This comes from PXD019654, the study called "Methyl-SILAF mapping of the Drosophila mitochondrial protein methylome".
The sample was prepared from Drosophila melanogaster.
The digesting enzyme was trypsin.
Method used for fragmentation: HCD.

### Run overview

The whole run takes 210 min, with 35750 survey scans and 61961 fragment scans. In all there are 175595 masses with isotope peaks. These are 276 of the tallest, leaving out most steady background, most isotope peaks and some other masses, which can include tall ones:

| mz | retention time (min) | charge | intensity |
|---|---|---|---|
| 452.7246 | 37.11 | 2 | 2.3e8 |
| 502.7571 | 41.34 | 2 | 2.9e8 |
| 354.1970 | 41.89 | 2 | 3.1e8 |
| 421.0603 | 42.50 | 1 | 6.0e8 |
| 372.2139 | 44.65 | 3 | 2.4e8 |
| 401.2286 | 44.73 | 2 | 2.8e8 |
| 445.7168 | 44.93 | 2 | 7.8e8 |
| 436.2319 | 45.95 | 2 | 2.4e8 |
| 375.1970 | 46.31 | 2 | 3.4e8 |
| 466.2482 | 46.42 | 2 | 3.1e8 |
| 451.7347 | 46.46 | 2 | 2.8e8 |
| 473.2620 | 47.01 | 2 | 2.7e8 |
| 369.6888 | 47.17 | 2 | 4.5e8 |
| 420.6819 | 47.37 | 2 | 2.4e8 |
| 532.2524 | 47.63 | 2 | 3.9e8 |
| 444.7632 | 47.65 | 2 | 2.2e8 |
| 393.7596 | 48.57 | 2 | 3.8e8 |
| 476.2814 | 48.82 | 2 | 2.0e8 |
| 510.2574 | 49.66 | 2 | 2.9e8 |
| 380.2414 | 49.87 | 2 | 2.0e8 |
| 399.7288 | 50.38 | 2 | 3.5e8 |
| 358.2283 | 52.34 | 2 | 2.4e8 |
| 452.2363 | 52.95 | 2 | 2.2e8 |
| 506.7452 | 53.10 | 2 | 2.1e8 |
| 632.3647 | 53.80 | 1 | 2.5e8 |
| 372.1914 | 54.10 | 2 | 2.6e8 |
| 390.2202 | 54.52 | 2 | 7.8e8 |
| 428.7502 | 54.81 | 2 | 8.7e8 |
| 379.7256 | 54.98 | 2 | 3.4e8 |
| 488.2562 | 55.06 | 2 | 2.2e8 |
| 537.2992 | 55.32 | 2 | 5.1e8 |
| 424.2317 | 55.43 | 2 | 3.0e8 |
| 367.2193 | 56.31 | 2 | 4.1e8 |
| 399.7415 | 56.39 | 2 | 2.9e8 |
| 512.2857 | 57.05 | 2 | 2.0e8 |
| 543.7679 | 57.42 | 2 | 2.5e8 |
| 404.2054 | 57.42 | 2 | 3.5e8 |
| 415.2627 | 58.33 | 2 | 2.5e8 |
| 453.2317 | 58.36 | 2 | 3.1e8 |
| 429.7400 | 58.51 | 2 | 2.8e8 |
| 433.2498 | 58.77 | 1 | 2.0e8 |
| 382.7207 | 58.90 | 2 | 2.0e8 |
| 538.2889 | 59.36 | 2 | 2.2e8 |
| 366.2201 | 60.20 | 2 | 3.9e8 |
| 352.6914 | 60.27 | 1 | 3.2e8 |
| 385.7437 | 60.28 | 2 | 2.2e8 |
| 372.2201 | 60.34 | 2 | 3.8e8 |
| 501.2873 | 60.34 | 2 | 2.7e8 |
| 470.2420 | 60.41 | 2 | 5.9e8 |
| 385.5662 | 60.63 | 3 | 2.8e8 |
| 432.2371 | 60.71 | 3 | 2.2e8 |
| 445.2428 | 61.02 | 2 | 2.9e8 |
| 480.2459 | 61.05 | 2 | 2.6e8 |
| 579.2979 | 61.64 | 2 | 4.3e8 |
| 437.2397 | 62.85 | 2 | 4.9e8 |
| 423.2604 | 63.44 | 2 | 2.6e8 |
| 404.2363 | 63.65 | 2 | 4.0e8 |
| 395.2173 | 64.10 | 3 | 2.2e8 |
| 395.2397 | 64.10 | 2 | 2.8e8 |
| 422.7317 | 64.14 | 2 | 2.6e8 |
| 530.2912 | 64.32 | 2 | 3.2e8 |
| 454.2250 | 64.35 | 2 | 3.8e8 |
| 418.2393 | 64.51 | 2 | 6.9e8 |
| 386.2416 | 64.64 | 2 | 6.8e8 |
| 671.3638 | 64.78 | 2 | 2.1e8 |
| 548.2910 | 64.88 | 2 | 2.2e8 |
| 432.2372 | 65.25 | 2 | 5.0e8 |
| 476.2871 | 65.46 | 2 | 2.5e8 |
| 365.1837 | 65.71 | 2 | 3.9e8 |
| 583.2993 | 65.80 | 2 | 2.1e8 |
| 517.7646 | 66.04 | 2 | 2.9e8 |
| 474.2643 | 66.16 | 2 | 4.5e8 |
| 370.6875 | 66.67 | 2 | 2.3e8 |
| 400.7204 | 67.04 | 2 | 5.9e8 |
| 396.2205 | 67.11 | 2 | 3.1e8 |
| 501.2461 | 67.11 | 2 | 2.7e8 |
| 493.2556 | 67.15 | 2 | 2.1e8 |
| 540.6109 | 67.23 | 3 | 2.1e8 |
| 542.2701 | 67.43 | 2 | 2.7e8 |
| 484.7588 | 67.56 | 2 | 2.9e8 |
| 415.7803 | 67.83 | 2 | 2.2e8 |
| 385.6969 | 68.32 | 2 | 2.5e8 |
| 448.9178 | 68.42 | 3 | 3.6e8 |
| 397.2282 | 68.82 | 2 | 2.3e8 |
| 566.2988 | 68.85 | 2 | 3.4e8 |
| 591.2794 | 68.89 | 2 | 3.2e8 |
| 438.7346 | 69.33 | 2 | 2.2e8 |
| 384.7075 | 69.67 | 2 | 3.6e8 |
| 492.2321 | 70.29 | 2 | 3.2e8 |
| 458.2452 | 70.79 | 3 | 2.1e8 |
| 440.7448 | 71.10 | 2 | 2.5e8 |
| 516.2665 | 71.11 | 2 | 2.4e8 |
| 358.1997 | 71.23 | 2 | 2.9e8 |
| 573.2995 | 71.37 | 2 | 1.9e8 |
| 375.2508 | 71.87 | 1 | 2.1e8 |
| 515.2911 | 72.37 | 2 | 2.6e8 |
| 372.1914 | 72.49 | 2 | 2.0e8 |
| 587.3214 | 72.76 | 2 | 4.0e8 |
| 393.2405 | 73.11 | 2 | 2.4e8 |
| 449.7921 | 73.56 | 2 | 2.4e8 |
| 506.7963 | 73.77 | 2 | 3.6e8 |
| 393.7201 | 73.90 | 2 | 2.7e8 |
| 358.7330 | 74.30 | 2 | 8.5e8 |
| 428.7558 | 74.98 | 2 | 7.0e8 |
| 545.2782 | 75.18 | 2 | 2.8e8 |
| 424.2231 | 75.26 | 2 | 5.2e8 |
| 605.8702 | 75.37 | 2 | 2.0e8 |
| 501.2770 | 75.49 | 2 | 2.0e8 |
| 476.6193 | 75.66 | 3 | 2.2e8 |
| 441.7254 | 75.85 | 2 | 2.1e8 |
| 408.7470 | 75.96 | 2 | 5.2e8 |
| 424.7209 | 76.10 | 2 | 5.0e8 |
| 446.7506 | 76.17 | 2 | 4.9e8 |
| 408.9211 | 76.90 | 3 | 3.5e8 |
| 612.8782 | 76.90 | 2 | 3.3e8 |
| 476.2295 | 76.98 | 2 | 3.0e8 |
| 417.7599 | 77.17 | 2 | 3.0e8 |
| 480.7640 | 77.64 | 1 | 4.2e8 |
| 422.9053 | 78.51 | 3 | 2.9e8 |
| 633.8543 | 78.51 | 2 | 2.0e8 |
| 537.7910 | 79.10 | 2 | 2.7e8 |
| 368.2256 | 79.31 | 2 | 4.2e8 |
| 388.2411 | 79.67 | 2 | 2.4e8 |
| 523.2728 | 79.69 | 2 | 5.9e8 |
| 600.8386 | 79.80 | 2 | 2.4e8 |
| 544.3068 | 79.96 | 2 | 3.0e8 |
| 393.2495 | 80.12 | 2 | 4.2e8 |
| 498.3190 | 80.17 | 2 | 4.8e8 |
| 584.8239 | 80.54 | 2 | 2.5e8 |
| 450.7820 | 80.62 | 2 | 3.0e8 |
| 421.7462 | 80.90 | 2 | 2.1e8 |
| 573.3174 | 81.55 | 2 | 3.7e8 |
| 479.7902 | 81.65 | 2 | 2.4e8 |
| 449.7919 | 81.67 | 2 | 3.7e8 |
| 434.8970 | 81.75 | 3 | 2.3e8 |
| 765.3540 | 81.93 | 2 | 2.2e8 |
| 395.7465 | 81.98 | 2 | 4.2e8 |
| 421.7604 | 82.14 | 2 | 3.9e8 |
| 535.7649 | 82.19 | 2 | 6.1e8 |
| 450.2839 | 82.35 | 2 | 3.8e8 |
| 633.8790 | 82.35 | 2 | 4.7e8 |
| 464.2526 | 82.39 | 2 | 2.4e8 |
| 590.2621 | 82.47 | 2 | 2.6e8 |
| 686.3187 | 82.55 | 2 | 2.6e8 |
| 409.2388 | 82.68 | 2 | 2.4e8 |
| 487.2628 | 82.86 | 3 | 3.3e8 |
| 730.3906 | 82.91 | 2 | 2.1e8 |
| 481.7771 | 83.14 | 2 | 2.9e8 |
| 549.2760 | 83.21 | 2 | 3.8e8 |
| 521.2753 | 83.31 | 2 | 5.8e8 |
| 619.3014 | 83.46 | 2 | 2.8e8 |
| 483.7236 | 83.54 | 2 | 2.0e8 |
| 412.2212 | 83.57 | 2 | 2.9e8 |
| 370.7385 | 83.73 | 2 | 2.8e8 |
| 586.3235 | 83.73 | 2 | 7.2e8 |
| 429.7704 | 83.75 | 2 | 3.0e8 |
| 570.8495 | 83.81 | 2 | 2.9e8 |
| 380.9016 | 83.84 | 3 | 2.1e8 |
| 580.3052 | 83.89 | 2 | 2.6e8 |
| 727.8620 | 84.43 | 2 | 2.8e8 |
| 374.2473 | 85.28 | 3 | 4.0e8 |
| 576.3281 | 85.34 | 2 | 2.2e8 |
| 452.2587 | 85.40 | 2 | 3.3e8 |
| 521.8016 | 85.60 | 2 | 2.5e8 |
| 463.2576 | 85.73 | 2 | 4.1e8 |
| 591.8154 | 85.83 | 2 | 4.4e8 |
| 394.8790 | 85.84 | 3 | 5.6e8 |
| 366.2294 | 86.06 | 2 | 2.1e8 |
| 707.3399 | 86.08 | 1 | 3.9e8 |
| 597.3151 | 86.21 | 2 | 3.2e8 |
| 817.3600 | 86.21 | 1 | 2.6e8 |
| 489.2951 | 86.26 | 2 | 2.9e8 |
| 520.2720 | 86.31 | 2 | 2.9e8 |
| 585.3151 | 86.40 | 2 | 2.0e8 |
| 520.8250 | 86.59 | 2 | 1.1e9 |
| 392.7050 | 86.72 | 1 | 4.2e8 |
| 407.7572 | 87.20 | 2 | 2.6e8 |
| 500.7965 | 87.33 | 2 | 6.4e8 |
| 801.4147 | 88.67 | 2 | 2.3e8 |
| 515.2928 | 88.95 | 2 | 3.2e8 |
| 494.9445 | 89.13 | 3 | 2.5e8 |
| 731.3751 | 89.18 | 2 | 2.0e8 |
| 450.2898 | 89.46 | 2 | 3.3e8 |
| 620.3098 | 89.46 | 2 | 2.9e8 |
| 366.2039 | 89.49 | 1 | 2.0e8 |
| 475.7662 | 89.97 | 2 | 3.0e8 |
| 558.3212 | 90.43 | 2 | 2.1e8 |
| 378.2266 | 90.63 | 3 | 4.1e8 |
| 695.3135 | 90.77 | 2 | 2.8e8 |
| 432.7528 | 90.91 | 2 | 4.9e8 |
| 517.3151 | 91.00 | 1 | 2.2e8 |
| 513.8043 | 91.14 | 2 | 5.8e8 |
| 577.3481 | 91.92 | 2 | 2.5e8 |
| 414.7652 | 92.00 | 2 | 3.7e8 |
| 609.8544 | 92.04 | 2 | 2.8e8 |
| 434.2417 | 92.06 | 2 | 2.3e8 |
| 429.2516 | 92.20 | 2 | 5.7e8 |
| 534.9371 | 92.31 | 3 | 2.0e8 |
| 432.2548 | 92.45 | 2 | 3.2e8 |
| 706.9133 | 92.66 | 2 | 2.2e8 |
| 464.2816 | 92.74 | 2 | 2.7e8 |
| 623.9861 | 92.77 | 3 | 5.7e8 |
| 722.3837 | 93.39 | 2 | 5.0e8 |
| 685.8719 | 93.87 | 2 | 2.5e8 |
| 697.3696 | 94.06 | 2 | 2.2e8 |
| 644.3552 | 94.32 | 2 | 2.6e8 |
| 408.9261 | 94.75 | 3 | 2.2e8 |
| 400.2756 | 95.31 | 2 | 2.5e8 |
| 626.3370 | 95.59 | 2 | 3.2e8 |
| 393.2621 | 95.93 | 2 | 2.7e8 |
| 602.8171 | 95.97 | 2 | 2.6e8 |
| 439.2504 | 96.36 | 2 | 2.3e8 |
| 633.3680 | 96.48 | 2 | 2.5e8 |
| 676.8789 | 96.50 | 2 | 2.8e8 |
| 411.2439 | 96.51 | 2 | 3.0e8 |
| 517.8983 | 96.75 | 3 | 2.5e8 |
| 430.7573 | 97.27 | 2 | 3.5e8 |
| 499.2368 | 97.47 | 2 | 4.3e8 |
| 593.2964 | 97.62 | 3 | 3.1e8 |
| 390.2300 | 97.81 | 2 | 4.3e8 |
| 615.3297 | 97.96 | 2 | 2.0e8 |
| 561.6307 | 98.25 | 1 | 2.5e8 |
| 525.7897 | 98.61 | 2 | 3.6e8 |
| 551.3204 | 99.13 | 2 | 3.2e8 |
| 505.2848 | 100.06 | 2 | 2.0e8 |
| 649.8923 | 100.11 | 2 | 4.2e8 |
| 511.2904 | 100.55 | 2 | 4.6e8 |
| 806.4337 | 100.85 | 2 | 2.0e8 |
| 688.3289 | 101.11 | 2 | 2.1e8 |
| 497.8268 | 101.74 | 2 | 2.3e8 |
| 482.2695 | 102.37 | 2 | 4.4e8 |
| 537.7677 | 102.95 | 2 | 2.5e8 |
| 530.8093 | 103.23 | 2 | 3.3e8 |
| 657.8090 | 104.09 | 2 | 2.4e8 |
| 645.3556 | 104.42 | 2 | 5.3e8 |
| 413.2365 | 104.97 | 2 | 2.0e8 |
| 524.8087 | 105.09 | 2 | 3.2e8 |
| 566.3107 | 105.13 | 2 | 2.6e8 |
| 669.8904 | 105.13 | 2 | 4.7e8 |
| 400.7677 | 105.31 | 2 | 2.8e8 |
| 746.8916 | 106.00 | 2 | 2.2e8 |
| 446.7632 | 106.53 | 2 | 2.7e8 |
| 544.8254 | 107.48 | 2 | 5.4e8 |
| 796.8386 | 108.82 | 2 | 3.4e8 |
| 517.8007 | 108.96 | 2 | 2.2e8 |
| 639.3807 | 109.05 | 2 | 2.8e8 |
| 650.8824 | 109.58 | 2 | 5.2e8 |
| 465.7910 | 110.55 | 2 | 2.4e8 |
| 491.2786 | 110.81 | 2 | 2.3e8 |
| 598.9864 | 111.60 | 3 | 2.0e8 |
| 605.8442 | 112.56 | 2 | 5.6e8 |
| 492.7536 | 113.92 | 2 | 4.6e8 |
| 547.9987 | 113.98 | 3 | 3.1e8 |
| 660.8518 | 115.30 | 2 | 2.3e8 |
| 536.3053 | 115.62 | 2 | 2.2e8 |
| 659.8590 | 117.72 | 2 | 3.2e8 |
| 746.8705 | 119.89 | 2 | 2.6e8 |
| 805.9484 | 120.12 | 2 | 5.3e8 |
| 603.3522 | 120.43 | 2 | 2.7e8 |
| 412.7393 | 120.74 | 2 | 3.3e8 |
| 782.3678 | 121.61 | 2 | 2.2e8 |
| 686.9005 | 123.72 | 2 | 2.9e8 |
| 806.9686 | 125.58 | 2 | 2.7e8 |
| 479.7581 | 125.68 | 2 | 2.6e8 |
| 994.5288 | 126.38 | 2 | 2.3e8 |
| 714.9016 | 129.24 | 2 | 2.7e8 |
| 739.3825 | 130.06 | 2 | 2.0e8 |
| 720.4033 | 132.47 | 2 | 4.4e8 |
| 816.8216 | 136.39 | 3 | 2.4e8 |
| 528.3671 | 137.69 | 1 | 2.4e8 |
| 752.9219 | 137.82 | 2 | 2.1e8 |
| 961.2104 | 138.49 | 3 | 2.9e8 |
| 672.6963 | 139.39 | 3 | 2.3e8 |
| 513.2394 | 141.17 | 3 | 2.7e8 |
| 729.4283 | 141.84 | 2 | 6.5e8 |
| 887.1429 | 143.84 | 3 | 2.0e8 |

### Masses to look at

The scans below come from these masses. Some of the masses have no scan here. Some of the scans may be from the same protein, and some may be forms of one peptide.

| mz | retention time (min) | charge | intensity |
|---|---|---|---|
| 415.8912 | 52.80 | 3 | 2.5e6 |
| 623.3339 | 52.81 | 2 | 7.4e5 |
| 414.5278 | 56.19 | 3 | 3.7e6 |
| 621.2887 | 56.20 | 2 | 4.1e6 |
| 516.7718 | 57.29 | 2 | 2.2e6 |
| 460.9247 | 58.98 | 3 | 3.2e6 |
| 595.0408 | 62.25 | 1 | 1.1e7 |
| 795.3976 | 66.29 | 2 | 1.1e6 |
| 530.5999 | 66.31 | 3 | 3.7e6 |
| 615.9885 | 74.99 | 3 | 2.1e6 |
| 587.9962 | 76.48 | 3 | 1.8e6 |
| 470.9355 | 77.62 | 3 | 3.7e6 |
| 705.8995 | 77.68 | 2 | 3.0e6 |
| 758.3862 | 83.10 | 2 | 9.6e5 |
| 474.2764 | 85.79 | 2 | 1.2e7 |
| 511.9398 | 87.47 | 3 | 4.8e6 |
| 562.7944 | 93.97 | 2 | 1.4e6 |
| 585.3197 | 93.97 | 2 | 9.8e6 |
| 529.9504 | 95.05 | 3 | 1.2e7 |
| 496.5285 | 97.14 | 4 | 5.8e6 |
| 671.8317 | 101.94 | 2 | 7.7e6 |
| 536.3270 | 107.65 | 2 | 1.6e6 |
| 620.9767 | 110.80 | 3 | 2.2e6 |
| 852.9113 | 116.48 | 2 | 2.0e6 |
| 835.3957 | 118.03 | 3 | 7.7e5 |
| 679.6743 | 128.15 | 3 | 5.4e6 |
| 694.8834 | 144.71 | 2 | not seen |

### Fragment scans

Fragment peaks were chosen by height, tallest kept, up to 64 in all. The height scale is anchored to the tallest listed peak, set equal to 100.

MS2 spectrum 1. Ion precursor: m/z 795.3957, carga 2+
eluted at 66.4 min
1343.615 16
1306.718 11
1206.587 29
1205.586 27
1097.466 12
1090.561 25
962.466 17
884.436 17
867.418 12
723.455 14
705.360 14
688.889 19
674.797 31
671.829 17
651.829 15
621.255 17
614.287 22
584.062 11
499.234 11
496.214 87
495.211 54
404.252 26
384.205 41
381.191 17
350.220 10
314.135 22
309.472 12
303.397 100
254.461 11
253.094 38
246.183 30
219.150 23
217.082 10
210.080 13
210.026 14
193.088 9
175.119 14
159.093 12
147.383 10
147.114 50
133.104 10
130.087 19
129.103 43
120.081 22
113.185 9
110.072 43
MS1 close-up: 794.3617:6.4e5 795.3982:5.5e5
Peak assignments: 147.114 -> y1; 246.183 -> y2; 404.252 -> y4; 705.360 -> y6; 962.466 -> y8; 1090.561 -> y9; 1205.586 -> y10; 671.829 -> y11 2+; 384.205 -> b3; 499.234 -> b4; 884.436 -> b7; 1343.615 -> b11; 129.103 -> y1-H2O; 130.087 -> y1-NH3; 219.150 -> a2; 381.191 -> int HDK; 110.072 -> imm(H); 120.081 -> imm(F); 159.093 -> imm(W); 1206.587 -> y10 isotope
Best candidate: FVHDKQEWDSAVK via the M+1 peak
Assignment confidence: 0.99

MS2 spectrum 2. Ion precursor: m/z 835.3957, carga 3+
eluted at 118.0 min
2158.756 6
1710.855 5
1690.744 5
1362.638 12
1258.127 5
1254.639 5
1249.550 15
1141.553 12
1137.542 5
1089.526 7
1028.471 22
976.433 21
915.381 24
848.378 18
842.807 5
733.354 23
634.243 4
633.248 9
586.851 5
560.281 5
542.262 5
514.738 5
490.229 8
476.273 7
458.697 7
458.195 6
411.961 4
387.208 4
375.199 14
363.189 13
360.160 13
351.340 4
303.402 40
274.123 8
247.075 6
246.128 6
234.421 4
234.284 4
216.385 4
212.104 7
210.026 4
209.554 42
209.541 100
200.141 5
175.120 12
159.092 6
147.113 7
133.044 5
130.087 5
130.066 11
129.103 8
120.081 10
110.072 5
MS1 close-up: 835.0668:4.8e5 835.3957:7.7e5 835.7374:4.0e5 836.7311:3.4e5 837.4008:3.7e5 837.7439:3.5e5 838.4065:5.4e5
Peak assignments: 175.120 -> y1; 375.199 -> y3; 490.229 -> y4; 733.354 -> y7; 848.378 -> y8; 976.433 -> y9; 1089.526 -> y10; 1249.550 -> y11; 1362.638 -> y12; 633.248 -> b5; 915.381 -> b8; 458.195 -> b8 2+; 1028.471 -> b9; 514.738 -> b9 2+; 1141.553 -> b10; 1254.639 -> b11; 387.208 -> int ILC(+57.02); 110.072 -> imm(H); 133.044 -> imm(C(cam)); 458.697 -> b8 2+ isotope
Best candidate: HYMSNPNAIILC(+57.02)IQDGSVDAER via the M+1 peak
Assignment confidence: 0.99

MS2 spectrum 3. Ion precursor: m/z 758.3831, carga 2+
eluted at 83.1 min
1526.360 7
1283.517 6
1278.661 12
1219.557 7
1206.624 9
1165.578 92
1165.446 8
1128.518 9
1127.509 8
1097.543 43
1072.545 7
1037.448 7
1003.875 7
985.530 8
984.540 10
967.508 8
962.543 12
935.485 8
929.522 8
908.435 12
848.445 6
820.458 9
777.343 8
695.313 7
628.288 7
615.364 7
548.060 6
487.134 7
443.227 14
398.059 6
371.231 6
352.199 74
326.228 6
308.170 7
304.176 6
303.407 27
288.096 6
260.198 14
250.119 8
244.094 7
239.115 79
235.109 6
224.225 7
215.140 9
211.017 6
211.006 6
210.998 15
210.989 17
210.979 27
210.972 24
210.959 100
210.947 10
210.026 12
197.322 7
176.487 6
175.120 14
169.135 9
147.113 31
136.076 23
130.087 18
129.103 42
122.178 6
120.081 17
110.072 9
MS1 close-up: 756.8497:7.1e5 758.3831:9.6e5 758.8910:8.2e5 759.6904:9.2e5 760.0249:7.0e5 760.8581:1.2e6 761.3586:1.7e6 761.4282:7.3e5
Peak assignments: 147.113 -> y1; 260.198 -> y2; 820.458 -> y7; 935.485 -> y8; 1072.545 -> y9; 443.227 -> b4; 695.313 -> b6; 1127.509 -> b10; 628.288 -> b11 2+; 129.103 -> y1-H2O; 130.087 -> y1-NH3; 371.231 -> y3-NH3; 110.072 -> imm(H); 120.081 -> imm(F); 1128.518 -> b10 isotope
Best candidate: KAQDHDGIFDQLK via the M+1 peak
Assignment confidence: 0.90

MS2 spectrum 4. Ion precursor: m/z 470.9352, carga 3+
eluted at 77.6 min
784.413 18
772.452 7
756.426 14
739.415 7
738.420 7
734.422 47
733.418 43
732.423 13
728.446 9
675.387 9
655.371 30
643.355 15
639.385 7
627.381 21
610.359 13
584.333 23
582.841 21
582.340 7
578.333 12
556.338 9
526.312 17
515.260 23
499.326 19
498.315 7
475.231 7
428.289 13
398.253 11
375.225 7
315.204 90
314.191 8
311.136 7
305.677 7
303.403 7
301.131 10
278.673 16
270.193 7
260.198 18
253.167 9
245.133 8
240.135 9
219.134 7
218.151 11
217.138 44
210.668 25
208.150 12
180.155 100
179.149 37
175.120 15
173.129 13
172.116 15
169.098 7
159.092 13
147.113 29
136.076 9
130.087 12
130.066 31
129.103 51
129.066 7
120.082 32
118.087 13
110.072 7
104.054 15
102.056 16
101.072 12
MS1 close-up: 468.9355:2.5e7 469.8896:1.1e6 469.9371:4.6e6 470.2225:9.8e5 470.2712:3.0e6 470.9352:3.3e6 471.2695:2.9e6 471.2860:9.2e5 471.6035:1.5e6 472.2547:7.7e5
Peak assignments: 147.113 -> y1; 218.151 -> y2; 315.204 -> y3; 428.289 -> y4; 499.326 -> y5; 627.381 -> y6; 756.426 -> y7; 270.193 -> b2; 398.253 -> b3; 584.333 -> b4; 655.371 -> b5; 784.413 -> b6; 129.103 -> y1-H2O; 130.087 -> y1-NH3; 610.359 -> y6-NH3; 738.420 -> y7-H2O; 253.167 -> b2-NH3; 556.338 -> a4; 101.072 -> imm(Q); 102.056 -> imm(E); 159.092 -> imm(W)
Best candidate: LRQWAEQALPAK
Assignment confidence: 0.99

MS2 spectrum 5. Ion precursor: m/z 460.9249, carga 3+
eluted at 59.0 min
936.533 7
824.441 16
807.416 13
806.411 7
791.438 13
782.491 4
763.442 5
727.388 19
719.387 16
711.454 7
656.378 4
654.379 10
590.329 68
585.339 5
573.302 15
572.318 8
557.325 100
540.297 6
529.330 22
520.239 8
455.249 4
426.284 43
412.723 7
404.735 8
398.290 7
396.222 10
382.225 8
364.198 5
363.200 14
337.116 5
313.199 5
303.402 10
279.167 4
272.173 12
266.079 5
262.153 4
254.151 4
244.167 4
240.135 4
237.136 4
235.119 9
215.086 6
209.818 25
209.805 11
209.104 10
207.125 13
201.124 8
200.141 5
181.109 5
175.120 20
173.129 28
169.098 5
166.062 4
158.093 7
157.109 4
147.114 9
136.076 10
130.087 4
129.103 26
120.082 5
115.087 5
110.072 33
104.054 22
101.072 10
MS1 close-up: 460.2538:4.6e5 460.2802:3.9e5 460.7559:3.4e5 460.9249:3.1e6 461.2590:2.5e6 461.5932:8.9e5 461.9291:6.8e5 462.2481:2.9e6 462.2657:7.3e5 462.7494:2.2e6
Peak assignments: 175.120 -> y1; 262.153 -> y2; 363.200 -> y3; 590.329 -> y5; 727.388 -> y6; 364.198 -> y6 2+; 824.441 -> y7; 412.723 -> y7 2+; 313.199 -> b3; 426.284 -> b4; 557.325 -> b5; 279.167 -> b5 2+; 654.379 -> b6; 791.438 -> b7; 396.222 -> b7 2+; 157.109 -> y1-H2O; 158.093 -> y1-NH3; 572.318 -> y5-H2O; 573.302 -> y5-NH3; 807.416 -> y7-NH3; 540.297 -> b5-NH3; 398.290 -> a4; 529.330 -> a5; 763.442 -> a7; 455.249 -> precursor-NH3 3+; 173.129 -> int VT-CO; 201.124 -> int VT; 207.125 -> int PH-CO; 235.119 -> int PH; 101.072 -> imm(Q); 104.054 -> imm(M); 110.072 -> imm(H)
Best candidate: RGVIMPHQVTSR
Assignment confidence: 0.99

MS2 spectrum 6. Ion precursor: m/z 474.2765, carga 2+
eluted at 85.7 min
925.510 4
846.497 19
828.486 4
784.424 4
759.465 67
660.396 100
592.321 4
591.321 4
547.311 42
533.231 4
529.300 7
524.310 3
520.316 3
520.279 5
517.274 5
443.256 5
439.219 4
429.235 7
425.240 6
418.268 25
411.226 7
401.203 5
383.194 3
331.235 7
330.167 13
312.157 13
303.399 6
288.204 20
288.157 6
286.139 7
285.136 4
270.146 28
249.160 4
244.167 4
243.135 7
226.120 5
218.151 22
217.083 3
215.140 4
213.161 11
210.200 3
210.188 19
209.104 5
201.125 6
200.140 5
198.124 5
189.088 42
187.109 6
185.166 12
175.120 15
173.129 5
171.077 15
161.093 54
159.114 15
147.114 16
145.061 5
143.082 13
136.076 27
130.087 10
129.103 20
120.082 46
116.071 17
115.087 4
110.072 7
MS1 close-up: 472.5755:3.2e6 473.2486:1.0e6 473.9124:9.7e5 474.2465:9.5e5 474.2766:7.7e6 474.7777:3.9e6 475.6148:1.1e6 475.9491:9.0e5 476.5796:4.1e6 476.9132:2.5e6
Peak assignments: 147.114 -> y1; 218.151 -> y2; 331.235 -> y3; 418.268 -> y4; 547.311 -> y5; 660.396 -> y6; 759.465 -> y7; 846.497 -> y8; 189.088 -> b2; 288.157 -> b3; 129.103 -> y1-H2O; 130.087 -> y1-NH3; 200.140 -> y2-H2O; 201.125 -> y2-NH3; 529.300 -> y5-H2O; 828.486 -> y8-H2O; 171.077 -> b2-H2O; 270.146 -> b3-H2O; 161.093 -> a2; 159.114 -> int SV-CO; 185.166 -> int VL-CO; 187.109 -> int SV; 213.161 -> int VL; 215.140 -> int LE-CO; 217.083 -> int ES; 243.135 -> int LE; 312.157 -> int LES-H2O; 330.167 -> int LES; 401.203 -> int ESIA; 429.235 -> int SVLE; 443.256 -> int LESI
Best candidate: TSVLESIAK
Assignment confidence: 0.99

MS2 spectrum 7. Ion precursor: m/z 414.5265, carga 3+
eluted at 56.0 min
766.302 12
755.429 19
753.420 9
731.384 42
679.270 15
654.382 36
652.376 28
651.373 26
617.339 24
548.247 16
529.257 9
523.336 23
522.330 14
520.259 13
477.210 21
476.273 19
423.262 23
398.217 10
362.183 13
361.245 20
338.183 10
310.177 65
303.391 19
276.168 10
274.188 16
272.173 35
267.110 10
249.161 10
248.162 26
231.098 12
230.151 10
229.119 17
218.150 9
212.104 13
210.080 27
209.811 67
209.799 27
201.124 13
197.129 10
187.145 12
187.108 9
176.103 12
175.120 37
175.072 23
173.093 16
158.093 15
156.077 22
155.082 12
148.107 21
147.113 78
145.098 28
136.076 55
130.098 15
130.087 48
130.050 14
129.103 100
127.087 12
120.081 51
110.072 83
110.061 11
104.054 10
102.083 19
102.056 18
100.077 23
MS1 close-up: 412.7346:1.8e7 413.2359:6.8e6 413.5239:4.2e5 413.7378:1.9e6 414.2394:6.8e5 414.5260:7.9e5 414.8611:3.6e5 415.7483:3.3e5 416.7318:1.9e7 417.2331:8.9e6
Peak assignments: 147.113 -> y1; 248.162 -> y2; 361.245 -> y3; 476.273 -> y4; 520.259 -> y8 2+; 766.302 -> b6; 129.103 -> y1-H2O; 130.087 -> y1-NH3; 230.151 -> y2-H2O; 175.072 -> a2; 102.056 -> imm(E); 136.076 -> imm(Y)
Best candidate: DSDREYDLTK
Assignment confidence: 0.99

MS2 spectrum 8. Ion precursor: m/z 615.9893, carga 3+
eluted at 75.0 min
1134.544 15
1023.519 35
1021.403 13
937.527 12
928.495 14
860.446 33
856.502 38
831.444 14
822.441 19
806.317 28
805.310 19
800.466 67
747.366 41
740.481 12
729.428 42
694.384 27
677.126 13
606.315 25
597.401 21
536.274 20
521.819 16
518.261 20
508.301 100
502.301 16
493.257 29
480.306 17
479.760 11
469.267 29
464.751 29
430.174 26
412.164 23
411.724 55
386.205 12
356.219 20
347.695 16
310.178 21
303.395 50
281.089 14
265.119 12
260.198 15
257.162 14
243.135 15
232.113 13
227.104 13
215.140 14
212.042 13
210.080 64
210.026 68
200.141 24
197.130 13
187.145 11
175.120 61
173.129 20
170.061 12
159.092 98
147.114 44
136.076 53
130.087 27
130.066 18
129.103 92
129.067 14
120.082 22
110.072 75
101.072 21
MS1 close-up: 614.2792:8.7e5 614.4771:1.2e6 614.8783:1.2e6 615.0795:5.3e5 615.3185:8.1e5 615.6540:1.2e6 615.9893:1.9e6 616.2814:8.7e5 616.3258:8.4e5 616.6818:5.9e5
Peak assignments: 147.114 -> y1; 518.261 -> y4; 747.366 -> y6; 860.446 -> y7; 1023.519 -> y8; 508.301 -> b4; 694.384 -> b5; 347.695 -> b5 2+; 822.441 -> b6; 411.724 -> b6 2+; 493.257 -> b7 2+; 129.103 -> y1-H2O; 130.087 -> y1-NH3; 257.162 -> y2-H2O; 386.205 -> y3-NH3; 1134.544 -> y9-NH3; 480.306 -> a4; 101.072 -> imm(Q); 110.072 -> imm(H); 136.076 -> imm(Y); 159.092 -> imm(W)
Best candidate: RITHWQYLTQDQQK via the M+1 peak
Assignment confidence: 0.99

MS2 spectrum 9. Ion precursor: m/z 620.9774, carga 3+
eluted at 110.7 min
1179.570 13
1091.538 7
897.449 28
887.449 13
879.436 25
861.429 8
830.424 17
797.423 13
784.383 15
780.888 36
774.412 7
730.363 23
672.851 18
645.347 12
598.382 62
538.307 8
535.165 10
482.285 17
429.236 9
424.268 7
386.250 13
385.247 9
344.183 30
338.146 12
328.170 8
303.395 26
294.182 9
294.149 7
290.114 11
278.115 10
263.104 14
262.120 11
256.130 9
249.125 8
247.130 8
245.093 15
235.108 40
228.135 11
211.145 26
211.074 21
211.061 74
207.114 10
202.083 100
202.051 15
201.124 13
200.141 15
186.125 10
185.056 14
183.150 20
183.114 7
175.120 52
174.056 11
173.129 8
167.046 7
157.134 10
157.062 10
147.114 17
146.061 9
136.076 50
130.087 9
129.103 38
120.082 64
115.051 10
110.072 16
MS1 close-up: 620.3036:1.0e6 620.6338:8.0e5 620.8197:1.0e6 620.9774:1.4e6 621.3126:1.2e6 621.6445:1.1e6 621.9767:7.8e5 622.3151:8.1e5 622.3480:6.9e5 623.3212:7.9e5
Peak assignments: 175.120 -> y1; 598.382 -> y5; 672.851 -> y11 2+; 730.363 -> y12 2+; 780.888 -> y13 2+; 830.424 -> y14 2+; 887.449 -> y15 2+; 202.083 -> b2; 185.056 -> b2-NH3; 424.268 -> int PLGR; 429.236 -> int VTDL; 535.165 -> int MQC(+57.02)D
Best candidate: SNVTDLVMQC(+57.02)DPLGRR
Assignment confidence: 0.90

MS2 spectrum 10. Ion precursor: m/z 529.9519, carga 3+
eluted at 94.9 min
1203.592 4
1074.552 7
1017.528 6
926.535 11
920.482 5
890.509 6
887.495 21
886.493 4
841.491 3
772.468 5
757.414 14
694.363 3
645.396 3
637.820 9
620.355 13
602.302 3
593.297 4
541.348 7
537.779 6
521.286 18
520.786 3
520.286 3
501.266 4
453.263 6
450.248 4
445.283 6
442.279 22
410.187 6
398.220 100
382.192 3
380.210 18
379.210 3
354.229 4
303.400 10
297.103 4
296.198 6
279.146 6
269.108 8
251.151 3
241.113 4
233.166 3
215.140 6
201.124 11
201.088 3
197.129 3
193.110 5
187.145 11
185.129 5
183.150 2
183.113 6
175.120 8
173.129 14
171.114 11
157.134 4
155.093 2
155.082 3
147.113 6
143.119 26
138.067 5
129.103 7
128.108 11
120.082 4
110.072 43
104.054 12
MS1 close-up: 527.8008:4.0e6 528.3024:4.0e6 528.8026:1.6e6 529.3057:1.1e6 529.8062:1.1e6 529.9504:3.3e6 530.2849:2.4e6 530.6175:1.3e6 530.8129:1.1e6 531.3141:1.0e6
Peak assignments: 175.120 -> y1; 450.248 -> y3; 521.286 -> y4; 620.355 -> y5; 757.414 -> y6; 379.210 -> y6 2+; 920.482 -> y7; 1017.528 -> y8; 1074.552 -> y9; 537.779 -> y9 2+; 1203.592 -> y10; 602.302 -> y10 2+; 637.820 -> y11 2+; 694.363 -> y12 2+; 201.124 -> b2; 593.297 -> y10-H2O 2+; 183.113 -> b2-H2O; 296.198 -> b3-H2O; 173.129 -> a2; 110.072 -> imm(H); 120.082 -> imm(F)
Best candidate: VTLAEGPYHVAQFR
Assignment confidence: 0.99

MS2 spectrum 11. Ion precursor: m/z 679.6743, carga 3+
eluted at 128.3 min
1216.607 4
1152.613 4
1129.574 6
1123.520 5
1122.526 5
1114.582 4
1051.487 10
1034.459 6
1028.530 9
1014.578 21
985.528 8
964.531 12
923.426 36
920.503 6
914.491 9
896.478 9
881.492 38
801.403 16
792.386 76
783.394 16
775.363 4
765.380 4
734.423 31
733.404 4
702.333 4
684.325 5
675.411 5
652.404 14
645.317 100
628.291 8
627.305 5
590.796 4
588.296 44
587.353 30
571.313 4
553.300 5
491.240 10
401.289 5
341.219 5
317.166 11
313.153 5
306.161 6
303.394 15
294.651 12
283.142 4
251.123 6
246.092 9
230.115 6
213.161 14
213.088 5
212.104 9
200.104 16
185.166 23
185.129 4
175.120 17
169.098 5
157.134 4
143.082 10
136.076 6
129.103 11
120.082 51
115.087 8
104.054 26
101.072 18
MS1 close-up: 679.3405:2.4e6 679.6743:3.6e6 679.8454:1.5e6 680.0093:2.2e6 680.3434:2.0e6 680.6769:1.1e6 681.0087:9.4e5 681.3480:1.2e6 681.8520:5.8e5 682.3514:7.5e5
Peak assignments: 175.120 -> y1; 306.161 -> y2; 491.240 -> y4; 588.296 -> y5; 294.651 -> y5 2+; 645.317 -> y6; 792.386 -> y7; 923.426 -> y8; 1051.487 -> y9; 1122.526 -> y10; 213.161 -> b2; 341.219 -> b3; 571.313 -> b5; 801.403 -> b7; 914.491 -> b8; 985.528 -> b9; 628.291 -> y6-NH3; 775.363 -> y7-NH3; 1034.459 -> y9-NH3; 553.300 -> b5-H2O; 783.394 -> b7-H2O; 896.478 -> b8-H2O; 185.166 -> a2; 157.134 -> int LA-CO; 185.129 -> int LA; 200.104 -> int AQ; 212.104 -> int GPG; 230.115 -> int QT; 283.142 -> int PGQ; 101.072 -> imm(Q); 104.054 -> imm(M); 120.082 -> imm(F); 1123.520 -> y10 isotope
Best candidate: LVQTEETLAQMFGPGQMR via the M+1 peak
Assignment confidence: 0.99

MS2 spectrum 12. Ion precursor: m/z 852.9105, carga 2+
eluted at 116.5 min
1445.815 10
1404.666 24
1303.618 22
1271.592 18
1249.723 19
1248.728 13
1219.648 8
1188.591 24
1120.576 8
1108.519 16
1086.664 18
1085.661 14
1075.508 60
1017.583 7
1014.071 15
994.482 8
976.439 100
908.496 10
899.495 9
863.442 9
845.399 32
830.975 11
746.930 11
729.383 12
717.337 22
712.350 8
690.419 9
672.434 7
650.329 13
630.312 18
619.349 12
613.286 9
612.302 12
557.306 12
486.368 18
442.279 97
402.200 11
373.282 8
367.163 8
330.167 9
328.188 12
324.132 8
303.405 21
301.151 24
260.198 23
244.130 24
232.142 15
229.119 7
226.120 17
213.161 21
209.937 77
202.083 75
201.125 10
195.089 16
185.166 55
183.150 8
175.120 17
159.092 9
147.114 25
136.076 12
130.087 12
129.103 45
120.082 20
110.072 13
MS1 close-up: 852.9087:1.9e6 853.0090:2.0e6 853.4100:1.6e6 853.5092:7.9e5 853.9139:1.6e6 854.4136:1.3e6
Compared with scan 9, the neutral mass is about 156.10 Da lighter. The peaks in common include that scan's b2 and y1. Shifted by that mass: scan 9's y5 to 442.279 (y4 here).
Peak assignments: 175.120 -> y1; 232.142 -> y2; 442.279 -> y4; 557.306 -> y5; 717.337 -> y6; 845.399 -> y7; 976.439 -> y8; 1075.508 -> y9; 1188.591 -> y10; 1303.618 -> y11; 1404.666 -> y12; 202.083 -> b2; 301.151 -> b3; 402.200 -> b4; 630.312 -> b6; 729.383 -> b7; 612.302 -> b6-H2O; 613.286 -> b6-NH3; 712.350 -> b7-NH3; 201.125 -> int VT; 229.119 -> int DL; 330.167 -> int TDL
Best candidate: SNVTDLVMQC(+57.02)DPLGR
Assignment confidence: 0.99
Likely also present: VIDKYGDKIADLLLK (2+), giving 147.114 -> y1; 213.161 -> b2; 260.198 -> y2; 328.188 -> b3; 373.282 -> y3; 486.368 -> y4; 619.349 -> b5; 672.434 -> y6; 1085.661 -> y10; 1248.728 -> y11

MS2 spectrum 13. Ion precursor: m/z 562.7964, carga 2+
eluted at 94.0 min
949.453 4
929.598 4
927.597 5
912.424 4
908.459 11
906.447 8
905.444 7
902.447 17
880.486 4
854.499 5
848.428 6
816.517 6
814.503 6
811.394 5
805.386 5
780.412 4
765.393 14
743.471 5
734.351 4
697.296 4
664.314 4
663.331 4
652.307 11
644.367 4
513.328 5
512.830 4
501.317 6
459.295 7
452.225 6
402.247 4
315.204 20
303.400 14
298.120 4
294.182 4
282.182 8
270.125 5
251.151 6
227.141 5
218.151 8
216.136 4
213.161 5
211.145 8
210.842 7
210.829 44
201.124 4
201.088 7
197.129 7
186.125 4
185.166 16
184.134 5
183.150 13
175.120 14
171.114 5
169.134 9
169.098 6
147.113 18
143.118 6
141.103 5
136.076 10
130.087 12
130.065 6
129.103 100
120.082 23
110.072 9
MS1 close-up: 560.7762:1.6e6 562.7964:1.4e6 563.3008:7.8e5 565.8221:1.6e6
Against scan 4, the neutral mass is about 286.21 Da lighter. Recurring here: that scan's y1, y2 and y3. Shifted by that mass: scan 4's b4 to 298.120 (b2 here).
Peak assignments: 147.113 -> y1; 218.151 -> y2; 315.204 -> y3; 298.120 -> b2; 697.296 -> b6; 129.103 -> y1-H2O; 130.087 -> y1-NH3; 201.124 -> y2-NH3; 270.125 -> a2
Best candidate: (-17.03)-QWAEQALPAK
Assignment confidence: 0.75
Other contenders: VLM(+15.99)ISNEFR (0.10)
More than one sequence is compatible with the scan.

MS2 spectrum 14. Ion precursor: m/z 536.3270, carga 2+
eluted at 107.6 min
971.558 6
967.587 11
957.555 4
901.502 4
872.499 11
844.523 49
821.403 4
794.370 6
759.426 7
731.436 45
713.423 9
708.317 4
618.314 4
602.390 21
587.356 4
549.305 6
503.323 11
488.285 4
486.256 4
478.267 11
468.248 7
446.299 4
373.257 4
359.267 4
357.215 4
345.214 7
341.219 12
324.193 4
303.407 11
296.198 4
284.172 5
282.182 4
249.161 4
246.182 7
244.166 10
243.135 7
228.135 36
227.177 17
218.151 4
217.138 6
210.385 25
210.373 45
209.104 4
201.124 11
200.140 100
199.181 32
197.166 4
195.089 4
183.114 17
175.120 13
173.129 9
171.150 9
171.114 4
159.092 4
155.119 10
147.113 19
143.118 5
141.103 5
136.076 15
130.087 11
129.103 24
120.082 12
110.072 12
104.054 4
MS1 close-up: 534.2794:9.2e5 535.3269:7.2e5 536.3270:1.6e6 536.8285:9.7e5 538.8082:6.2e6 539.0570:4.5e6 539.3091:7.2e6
Peak assignments: 147.113 -> y1; 246.182 -> y2; 359.267 -> y3; 446.299 -> y4; 503.323 -> y5; 602.390 -> y6; 731.436 -> y7; 844.523 -> y8; 228.135 -> b2; 341.219 -> b3; 129.103 -> y1-H2O; 130.087 -> y1-NH3; 713.423 -> y7-H2O; 357.215 -> y7-H2O 2+; 324.193 -> b3-NH3; 200.140 -> a2; 173.129 -> int SL-CO; 183.114 -> int SL-H2O; 199.181 -> int LI-CO; 201.124 -> int SL; 227.177 -> int LI; 243.135 -> int IE
Best candidate: NLIEVGSLVK
Assignment confidence: 0.99

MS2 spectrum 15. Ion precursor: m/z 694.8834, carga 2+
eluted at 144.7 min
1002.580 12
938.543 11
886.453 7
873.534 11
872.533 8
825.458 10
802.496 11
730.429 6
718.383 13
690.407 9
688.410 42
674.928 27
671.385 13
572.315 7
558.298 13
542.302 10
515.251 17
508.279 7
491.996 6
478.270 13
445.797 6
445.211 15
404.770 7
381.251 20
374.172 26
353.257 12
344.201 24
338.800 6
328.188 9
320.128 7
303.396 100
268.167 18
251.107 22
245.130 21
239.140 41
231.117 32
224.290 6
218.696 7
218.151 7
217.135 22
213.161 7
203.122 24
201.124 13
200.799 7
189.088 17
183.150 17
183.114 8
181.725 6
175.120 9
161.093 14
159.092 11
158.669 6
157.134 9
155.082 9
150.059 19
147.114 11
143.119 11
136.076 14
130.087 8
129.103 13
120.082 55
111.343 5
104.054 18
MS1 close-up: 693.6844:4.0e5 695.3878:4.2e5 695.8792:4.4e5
Peak assignments: 150.059 -> y1; 251.107 -> y2; 718.383 -> y7; 231.117 -> b2; 344.201 -> b3; 558.298 -> b5; 671.385 -> b6; 825.458 -> b8; 938.543 -> b9; 320.128 -> y3-H2O; 203.122 -> a2; 268.167 -> int LPG; 328.188 -> int LVD; 381.251 -> int LPGI; 104.054 -> imm(M)
Best candidate: MVLVDLPGIISTM
Assignment confidence: 0.99

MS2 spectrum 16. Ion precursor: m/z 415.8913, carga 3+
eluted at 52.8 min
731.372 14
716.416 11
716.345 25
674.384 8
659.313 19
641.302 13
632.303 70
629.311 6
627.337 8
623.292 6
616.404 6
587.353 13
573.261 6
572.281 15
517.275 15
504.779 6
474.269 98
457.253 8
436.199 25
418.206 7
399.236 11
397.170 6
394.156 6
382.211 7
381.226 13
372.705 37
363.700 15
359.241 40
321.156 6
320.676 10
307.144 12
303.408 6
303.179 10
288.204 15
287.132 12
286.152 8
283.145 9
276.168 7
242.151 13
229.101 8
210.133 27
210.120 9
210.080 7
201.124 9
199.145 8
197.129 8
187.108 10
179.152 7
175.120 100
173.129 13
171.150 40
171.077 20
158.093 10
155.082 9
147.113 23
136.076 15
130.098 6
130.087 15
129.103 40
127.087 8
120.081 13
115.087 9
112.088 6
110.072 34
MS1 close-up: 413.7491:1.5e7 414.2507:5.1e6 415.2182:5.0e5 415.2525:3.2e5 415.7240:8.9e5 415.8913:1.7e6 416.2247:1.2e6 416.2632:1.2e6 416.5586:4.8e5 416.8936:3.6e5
Peak assignments: 175.120 -> y1; 288.204 -> y2; 359.241 -> y3; 474.269 -> y4; 587.353 -> y5; 674.384 -> y6; 457.253 -> b4; 572.281 -> b5; 659.313 -> b6; 158.093 -> y1-NH3; 641.302 -> b6-H2O; 321.156 -> b6-H2O 2+; 112.088 -> imm(R-NH3)
Best candidate: GRKDDSIDAIR
Assignment confidence: 0.99

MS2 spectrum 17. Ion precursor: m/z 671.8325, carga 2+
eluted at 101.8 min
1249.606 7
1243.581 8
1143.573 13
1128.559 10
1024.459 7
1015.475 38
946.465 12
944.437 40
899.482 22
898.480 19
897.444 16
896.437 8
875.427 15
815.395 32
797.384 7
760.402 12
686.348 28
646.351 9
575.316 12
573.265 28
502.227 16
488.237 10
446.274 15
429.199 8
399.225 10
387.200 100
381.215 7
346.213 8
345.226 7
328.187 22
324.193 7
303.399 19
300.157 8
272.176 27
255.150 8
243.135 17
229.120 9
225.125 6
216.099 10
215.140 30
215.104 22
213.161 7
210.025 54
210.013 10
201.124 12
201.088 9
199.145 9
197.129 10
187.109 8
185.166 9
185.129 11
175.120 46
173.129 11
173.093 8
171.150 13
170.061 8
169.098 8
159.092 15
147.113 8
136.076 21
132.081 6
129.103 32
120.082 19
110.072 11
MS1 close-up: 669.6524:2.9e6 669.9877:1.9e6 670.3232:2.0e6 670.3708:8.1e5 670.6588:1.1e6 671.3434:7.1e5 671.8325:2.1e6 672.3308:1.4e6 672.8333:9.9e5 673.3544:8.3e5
Peak assignments: 175.120 -> y1; 387.200 -> y3; 502.227 -> y4; 573.265 -> y5; 686.348 -> y6; 815.395 -> y7; 944.437 -> y8; 1015.475 -> y9; 1128.559 -> y10; 1243.581 -> y11; 215.104 -> b2; 328.187 -> b3; 399.225 -> b4; 797.384 -> y7-H2O; 381.215 -> b4-H2O; 187.109 -> a2; 173.093 -> int AE-CO; 185.129 -> int LA; 201.088 -> int AE; 201.124 -> int DL-CO; 215.140 -> int EL-CO; 225.125 -> int EL-H2O; 229.120 -> int DL; 243.135 -> int EL; 300.157 -> int DLA; 429.199 -> int DLAE
Best candidate: VDLAEELADPDR
Assignment confidence: 0.99

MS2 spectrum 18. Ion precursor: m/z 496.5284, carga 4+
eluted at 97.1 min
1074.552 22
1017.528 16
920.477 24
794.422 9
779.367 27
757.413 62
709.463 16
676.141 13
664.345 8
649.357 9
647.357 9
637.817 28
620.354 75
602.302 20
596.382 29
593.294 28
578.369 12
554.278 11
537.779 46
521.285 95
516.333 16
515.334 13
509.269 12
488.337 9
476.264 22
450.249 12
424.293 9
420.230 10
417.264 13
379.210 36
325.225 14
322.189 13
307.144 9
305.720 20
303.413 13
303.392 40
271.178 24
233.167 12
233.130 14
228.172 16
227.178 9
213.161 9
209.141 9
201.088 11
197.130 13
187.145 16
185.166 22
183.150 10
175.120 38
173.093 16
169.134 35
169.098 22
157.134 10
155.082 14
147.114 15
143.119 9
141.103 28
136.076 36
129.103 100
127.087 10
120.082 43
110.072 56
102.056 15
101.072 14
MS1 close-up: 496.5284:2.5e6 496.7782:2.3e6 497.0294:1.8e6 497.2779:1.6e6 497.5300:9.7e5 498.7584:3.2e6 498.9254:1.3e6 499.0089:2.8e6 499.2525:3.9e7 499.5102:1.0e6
Against scan 10, this peptide measures about 395.25 Da heavier. The peaks in common include scan 10's y6, y6 2+, y7, y8, y9, y9 2+, y10 2+ and y11 2+. Moved by the same mass: that scan's b2 to 596.382 (b6 here).
Peak assignments: 175.120 -> y1; 322.189 -> y2; 450.249 -> y3; 521.285 -> y4; 620.354 -> y5; 757.413 -> y6; 379.210 -> y6 2+; 920.477 -> y7; 1017.528 -> y8; 509.269 -> y8 2+; 1074.552 -> y9; 537.779 -> y9 2+; 602.302 -> y10 2+; 637.817 -> y11 2+; 794.422 -> y14 2+; 169.098 -> b2; 596.382 -> b6; 709.463 -> b7; 593.294 -> y10-H2O 2+; 578.369 -> b6-H2O; 141.103 -> a2; 127.087 -> int GP-CO; 155.082 -> int GP; 169.134 -> int PV-CO; 173.093 -> int AE-CO; 197.130 -> int PV; 201.088 -> int AE; 228.172 -> int VK; 325.225 -> int PVK; 424.293 -> int PVKV; 101.072 -> imm(Q); 102.056 -> imm(E); 110.072 -> imm(H); 120.082 -> imm(F); 136.076 -> imm(Y)
Best candidate: APVKVTLAEGPYHVAQFR
Assignment confidence: 0.99

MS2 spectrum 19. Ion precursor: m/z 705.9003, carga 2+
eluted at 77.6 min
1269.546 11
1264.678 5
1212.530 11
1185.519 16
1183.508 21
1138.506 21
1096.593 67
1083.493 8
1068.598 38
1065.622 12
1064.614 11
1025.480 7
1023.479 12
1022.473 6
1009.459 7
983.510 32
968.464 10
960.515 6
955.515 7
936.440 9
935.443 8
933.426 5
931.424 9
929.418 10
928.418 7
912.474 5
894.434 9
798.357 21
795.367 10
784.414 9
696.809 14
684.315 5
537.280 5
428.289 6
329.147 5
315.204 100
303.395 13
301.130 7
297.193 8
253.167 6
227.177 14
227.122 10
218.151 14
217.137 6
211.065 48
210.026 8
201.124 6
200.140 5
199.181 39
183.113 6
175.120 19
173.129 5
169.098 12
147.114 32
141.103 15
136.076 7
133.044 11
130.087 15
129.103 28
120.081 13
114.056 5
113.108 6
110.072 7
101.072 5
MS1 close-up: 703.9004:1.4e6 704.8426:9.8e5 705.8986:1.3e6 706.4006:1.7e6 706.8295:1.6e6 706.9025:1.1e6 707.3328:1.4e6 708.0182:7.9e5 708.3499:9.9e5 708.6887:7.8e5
The same neutral mass as scan 4, at another charge and at about the same time. Shared peaks include scan 4's b6, y1, y2, y3 and y4.
Peak assignments: 147.114 -> y1; 218.151 -> y2; 315.204 -> y3; 428.289 -> y4; 784.414 -> b6; 912.474 -> b7; 983.510 -> b8; 1096.593 -> b9; 1264.678 -> b11; 129.103 -> y1-H2O; 130.087 -> y1-NH3; 200.140 -> y2-H2O; 201.124 -> y2-NH3; 297.193 -> y3-H2O; 253.167 -> b2-NH3; 955.515 -> a8; 1068.598 -> a9; 329.147 -> int AEQ; 101.072 -> imm(Q)
Best candidate: LRQWAEQALPAK
Assignment confidence: 0.99
Likely also present: VTEDGINC(+57.02)TFTR (2+), giving 175.120 -> y1; 684.315 -> y5; 798.357 -> y6; 968.464 -> y8; 1083.493 -> y9; 1212.530 -> y10

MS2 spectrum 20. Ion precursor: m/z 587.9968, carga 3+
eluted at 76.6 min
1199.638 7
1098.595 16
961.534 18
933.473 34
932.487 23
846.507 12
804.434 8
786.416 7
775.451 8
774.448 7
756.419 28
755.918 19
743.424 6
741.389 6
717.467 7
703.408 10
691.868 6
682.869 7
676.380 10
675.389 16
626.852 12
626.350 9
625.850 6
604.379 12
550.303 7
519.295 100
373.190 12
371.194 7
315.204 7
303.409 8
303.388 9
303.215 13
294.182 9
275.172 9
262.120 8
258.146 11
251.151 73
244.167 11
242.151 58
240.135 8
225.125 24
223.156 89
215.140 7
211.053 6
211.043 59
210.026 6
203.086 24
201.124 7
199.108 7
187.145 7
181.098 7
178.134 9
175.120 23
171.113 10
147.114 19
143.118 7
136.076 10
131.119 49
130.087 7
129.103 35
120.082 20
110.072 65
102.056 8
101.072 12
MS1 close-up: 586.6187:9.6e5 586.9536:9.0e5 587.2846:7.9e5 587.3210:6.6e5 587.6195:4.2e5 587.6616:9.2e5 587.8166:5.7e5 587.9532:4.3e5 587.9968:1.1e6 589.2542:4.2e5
Peak assignments: 147.114 -> y1; 303.215 -> y2; 604.379 -> y5; 717.467 -> y6; 846.507 -> y7; 961.534 -> y8; 1098.595 -> y9; 1199.638 -> y10; 755.918 -> y13 2+; 251.151 -> b2; 129.103 -> y1-H2O; 130.087 -> y1-NH3; 294.182 -> y5-NH3 2+; 223.156 -> a2; 550.303 -> int PTLTH; 102.056 -> imm(E); 110.072 -> imm(H); 756.419 -> y13 2+ isotope
Best candidate: HLPTLTHDELTTVRK via the M+1 peak
Assignment confidence: 0.99

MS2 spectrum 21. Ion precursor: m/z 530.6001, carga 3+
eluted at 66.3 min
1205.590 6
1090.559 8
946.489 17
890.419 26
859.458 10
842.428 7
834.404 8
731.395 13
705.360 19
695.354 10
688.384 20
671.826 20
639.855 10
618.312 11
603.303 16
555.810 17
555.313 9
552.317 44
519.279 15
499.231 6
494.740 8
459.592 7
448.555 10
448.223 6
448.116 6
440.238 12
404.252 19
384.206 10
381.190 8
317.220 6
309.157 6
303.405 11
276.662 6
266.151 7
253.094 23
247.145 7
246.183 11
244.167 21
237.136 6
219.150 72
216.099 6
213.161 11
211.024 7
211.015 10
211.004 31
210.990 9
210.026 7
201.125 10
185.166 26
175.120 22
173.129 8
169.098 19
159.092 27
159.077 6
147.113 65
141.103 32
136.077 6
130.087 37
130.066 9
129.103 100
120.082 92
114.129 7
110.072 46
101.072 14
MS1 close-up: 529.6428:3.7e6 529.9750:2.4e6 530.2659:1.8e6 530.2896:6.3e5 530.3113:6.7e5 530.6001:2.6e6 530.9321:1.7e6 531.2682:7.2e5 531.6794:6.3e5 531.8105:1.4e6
Peak assignments: 147.113 -> y1; 246.183 -> y2; 317.220 -> y3; 404.252 -> y4; 519.279 -> y5; 705.360 -> y6; 834.404 -> y7; 1090.559 -> y9; 1205.590 -> y10; 603.303 -> y10 2+; 671.826 -> y11 2+; 448.223 -> y11 3+; 247.145 -> b2; 384.206 -> b3; 499.231 -> b4; 129.103 -> y1-H2O; 130.087 -> y1-NH3; 219.150 -> a2; 159.077 -> int SA; 237.136 -> int VH; 253.094 -> int HD; 381.190 -> int HDK; 101.072 -> imm(Q); 110.072 -> imm(H); 120.082 -> imm(F); 159.092 -> imm(W); 448.555 -> y11 3+ isotope
Best candidate: FVHDKQEWDSAVK via the M+1 peak
Assignment confidence: 0.99

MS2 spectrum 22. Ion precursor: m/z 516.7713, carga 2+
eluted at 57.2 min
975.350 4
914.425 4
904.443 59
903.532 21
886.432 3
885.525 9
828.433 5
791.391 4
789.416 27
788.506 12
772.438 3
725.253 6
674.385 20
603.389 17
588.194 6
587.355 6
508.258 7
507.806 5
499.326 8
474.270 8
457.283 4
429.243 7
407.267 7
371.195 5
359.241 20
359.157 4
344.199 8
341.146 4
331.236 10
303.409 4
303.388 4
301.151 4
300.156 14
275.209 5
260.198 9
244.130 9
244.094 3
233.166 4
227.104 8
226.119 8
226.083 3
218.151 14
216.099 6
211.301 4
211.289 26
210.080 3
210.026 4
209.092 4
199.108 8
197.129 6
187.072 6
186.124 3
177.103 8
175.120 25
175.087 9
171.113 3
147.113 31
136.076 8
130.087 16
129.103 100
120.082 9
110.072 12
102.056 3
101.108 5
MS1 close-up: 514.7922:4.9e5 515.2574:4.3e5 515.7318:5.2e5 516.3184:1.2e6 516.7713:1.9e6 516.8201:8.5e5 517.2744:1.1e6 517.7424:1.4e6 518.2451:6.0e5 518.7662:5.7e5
Against scan 16, this peptide measures about 213.12 Da lighter. The peaks in common include scan 16's y1, y3, y4, y5 and y6. Moved by the same mass: scan 16's b4 to 244.130 (b2 here), b5 to 359.157 (b3 here).
Peak assignments: 175.120 -> y1; 359.241 -> y3; 474.270 -> y4; 587.355 -> y5; 674.385 -> y6; 789.416 -> y7; 904.443 -> y8; 244.130 -> b2; 359.157 -> b3; 886.432 -> y8-H2O; 226.119 -> b2-H2O; 227.104 -> b2-NH3; 341.146 -> b3-H2O; 101.108 -> a1; 508.258 -> precursor-NH3 2+; 300.156 -> int IDA
Best candidate: KDDSIDAIR
Assignment confidence: 0.99
Likely also present: KDGKPVFLK (2+), giving 147.113 -> y1; 260.198 -> y2; 301.151 -> b3; 407.267 -> y3; 603.389 -> y5; 772.438 -> b7; 788.506 -> y7; 885.525 -> b8; 903.532 -> y8

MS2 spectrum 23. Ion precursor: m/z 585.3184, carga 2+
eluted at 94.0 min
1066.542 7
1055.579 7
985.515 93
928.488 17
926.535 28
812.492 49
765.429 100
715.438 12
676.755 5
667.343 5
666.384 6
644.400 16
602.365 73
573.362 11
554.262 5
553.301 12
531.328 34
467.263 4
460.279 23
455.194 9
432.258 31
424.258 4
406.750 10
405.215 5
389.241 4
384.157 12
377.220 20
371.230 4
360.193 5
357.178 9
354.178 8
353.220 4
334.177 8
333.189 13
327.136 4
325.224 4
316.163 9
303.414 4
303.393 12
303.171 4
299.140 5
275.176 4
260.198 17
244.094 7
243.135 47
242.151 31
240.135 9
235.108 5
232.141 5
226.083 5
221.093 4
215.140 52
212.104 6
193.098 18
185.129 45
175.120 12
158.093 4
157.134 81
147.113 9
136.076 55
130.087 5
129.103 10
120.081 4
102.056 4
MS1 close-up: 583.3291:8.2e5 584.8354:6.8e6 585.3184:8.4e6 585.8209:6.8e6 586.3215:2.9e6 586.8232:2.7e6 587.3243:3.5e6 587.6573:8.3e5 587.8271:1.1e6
Peak assignments: 175.120 -> y1; 232.141 -> y2; 333.189 -> y3; 432.258 -> y4; 531.328 -> y5; 602.365 -> y6; 765.429 -> y7; 928.488 -> y8; 985.515 -> y9; 185.129 -> b2; 242.151 -> b3; 405.215 -> b4; 158.093 -> y1-NH3; 316.163 -> y3-NH3; 157.134 -> a2; 377.220 -> a4; 193.098 -> int GY-CO; 221.093 -> int GY; 235.108 -> int YA; 299.140 -> int YY-CO; 327.136 -> int YY; 334.177 -> int LGY; 371.230 -> int AVVT; 384.157 -> int GYY; 455.194 -> int GYYA; 136.076 -> imm(Y)
Best candidate: ALGYYAVVTGR
Assignment confidence: 0.90

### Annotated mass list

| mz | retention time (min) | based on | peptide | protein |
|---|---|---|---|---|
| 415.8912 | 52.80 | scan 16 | GRKDDSIDAIR | opa1-like-RA |
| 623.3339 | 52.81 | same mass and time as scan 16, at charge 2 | GRKDDSIDAIR | opa1-like-RA |
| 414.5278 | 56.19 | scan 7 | DSDREYDLTK | opa1-like-RA |
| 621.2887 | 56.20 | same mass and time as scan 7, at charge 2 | DSDREYDLTK | opa1-like-RA |
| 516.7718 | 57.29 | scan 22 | KDDSIDAIR | opa1-like-RA |
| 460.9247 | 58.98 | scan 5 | RGVIMPHQVTSR | opa1-like-RA |
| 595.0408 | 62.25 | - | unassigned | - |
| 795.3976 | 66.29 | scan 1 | FVHDKQEWDSAVK via the M+1 peak | opa1-like-RA |
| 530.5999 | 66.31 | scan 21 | FVHDKQEWDSAVK via the M+1 peak | opa1-like-RA |
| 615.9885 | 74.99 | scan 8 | RITHWQYLTQDQQK via the M+1 peak | opa1-like-RA |
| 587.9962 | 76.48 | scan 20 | HLPTLTHDELTTVRK via the M+1 peak | opa1-like-RA |
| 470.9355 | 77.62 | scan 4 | LRQWAEQALPAK | opa1-like-RA |
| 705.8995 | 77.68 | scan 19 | LRQWAEQALPAK | opa1-like-RA |
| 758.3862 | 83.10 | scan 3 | KAQDHDGIFDQLK via the M+1 peak | opa1-like-RA |
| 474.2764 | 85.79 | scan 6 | TSVLESIAK | opa1-like-RA |
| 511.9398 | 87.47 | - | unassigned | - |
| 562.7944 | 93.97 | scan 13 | (-17.03)-QWAEQALPAK (uncertain) | opa1-like-RA, if the peptide is right |
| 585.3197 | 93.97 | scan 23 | ALGYYAVVTGR | opa1-like-RA |
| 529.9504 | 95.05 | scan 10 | VTLAEGPYHVAQFR | opa1-like-RA |
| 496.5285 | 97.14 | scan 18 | APVKVTLAEGPYHVAQFR | opa1-like-RA |
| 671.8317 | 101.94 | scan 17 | VDLAEELADPDR | opa1-like-RA |
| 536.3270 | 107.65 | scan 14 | NLIEVGSLVK | opa1-like-RA |
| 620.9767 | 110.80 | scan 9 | SNVTDLVMQC(+57.02)DPLGRR | opa1-like-RA |
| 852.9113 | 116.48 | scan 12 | SNVTDLVMQC(+57.02)DPLGR | opa1-like-RA |
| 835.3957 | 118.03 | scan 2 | HYMSNPNAIILC(+57.02)IQDGSVDAER via the M+1 peak | opa1-like-RA |
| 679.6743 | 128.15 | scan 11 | LVQTEETLAQMFGPGQMR via the M+1 peak | opa1-like-RA |
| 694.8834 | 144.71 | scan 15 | MVLVDLPGIISTM | opa1-like-RA |

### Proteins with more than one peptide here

- Scans 1, 2, 3, 4, 5, 6, 7, 8, 9, 10, 11, 12, 14, 15, 16, 17, 18, 19, 20, 21, 22 and 23: 20 peptides of Dynamin-like GTPase OPA1, mitochondrial (opa1-like-RA, E8NH94). These scans cover residues 140-149, 313-321, 336-363, 405-417, 435-472, 480-491, 505-526, 542-553, 665-676, 698-710, 743-755, 765-796 and 814-828 of its 969 residues. Scan 13 may belong here too.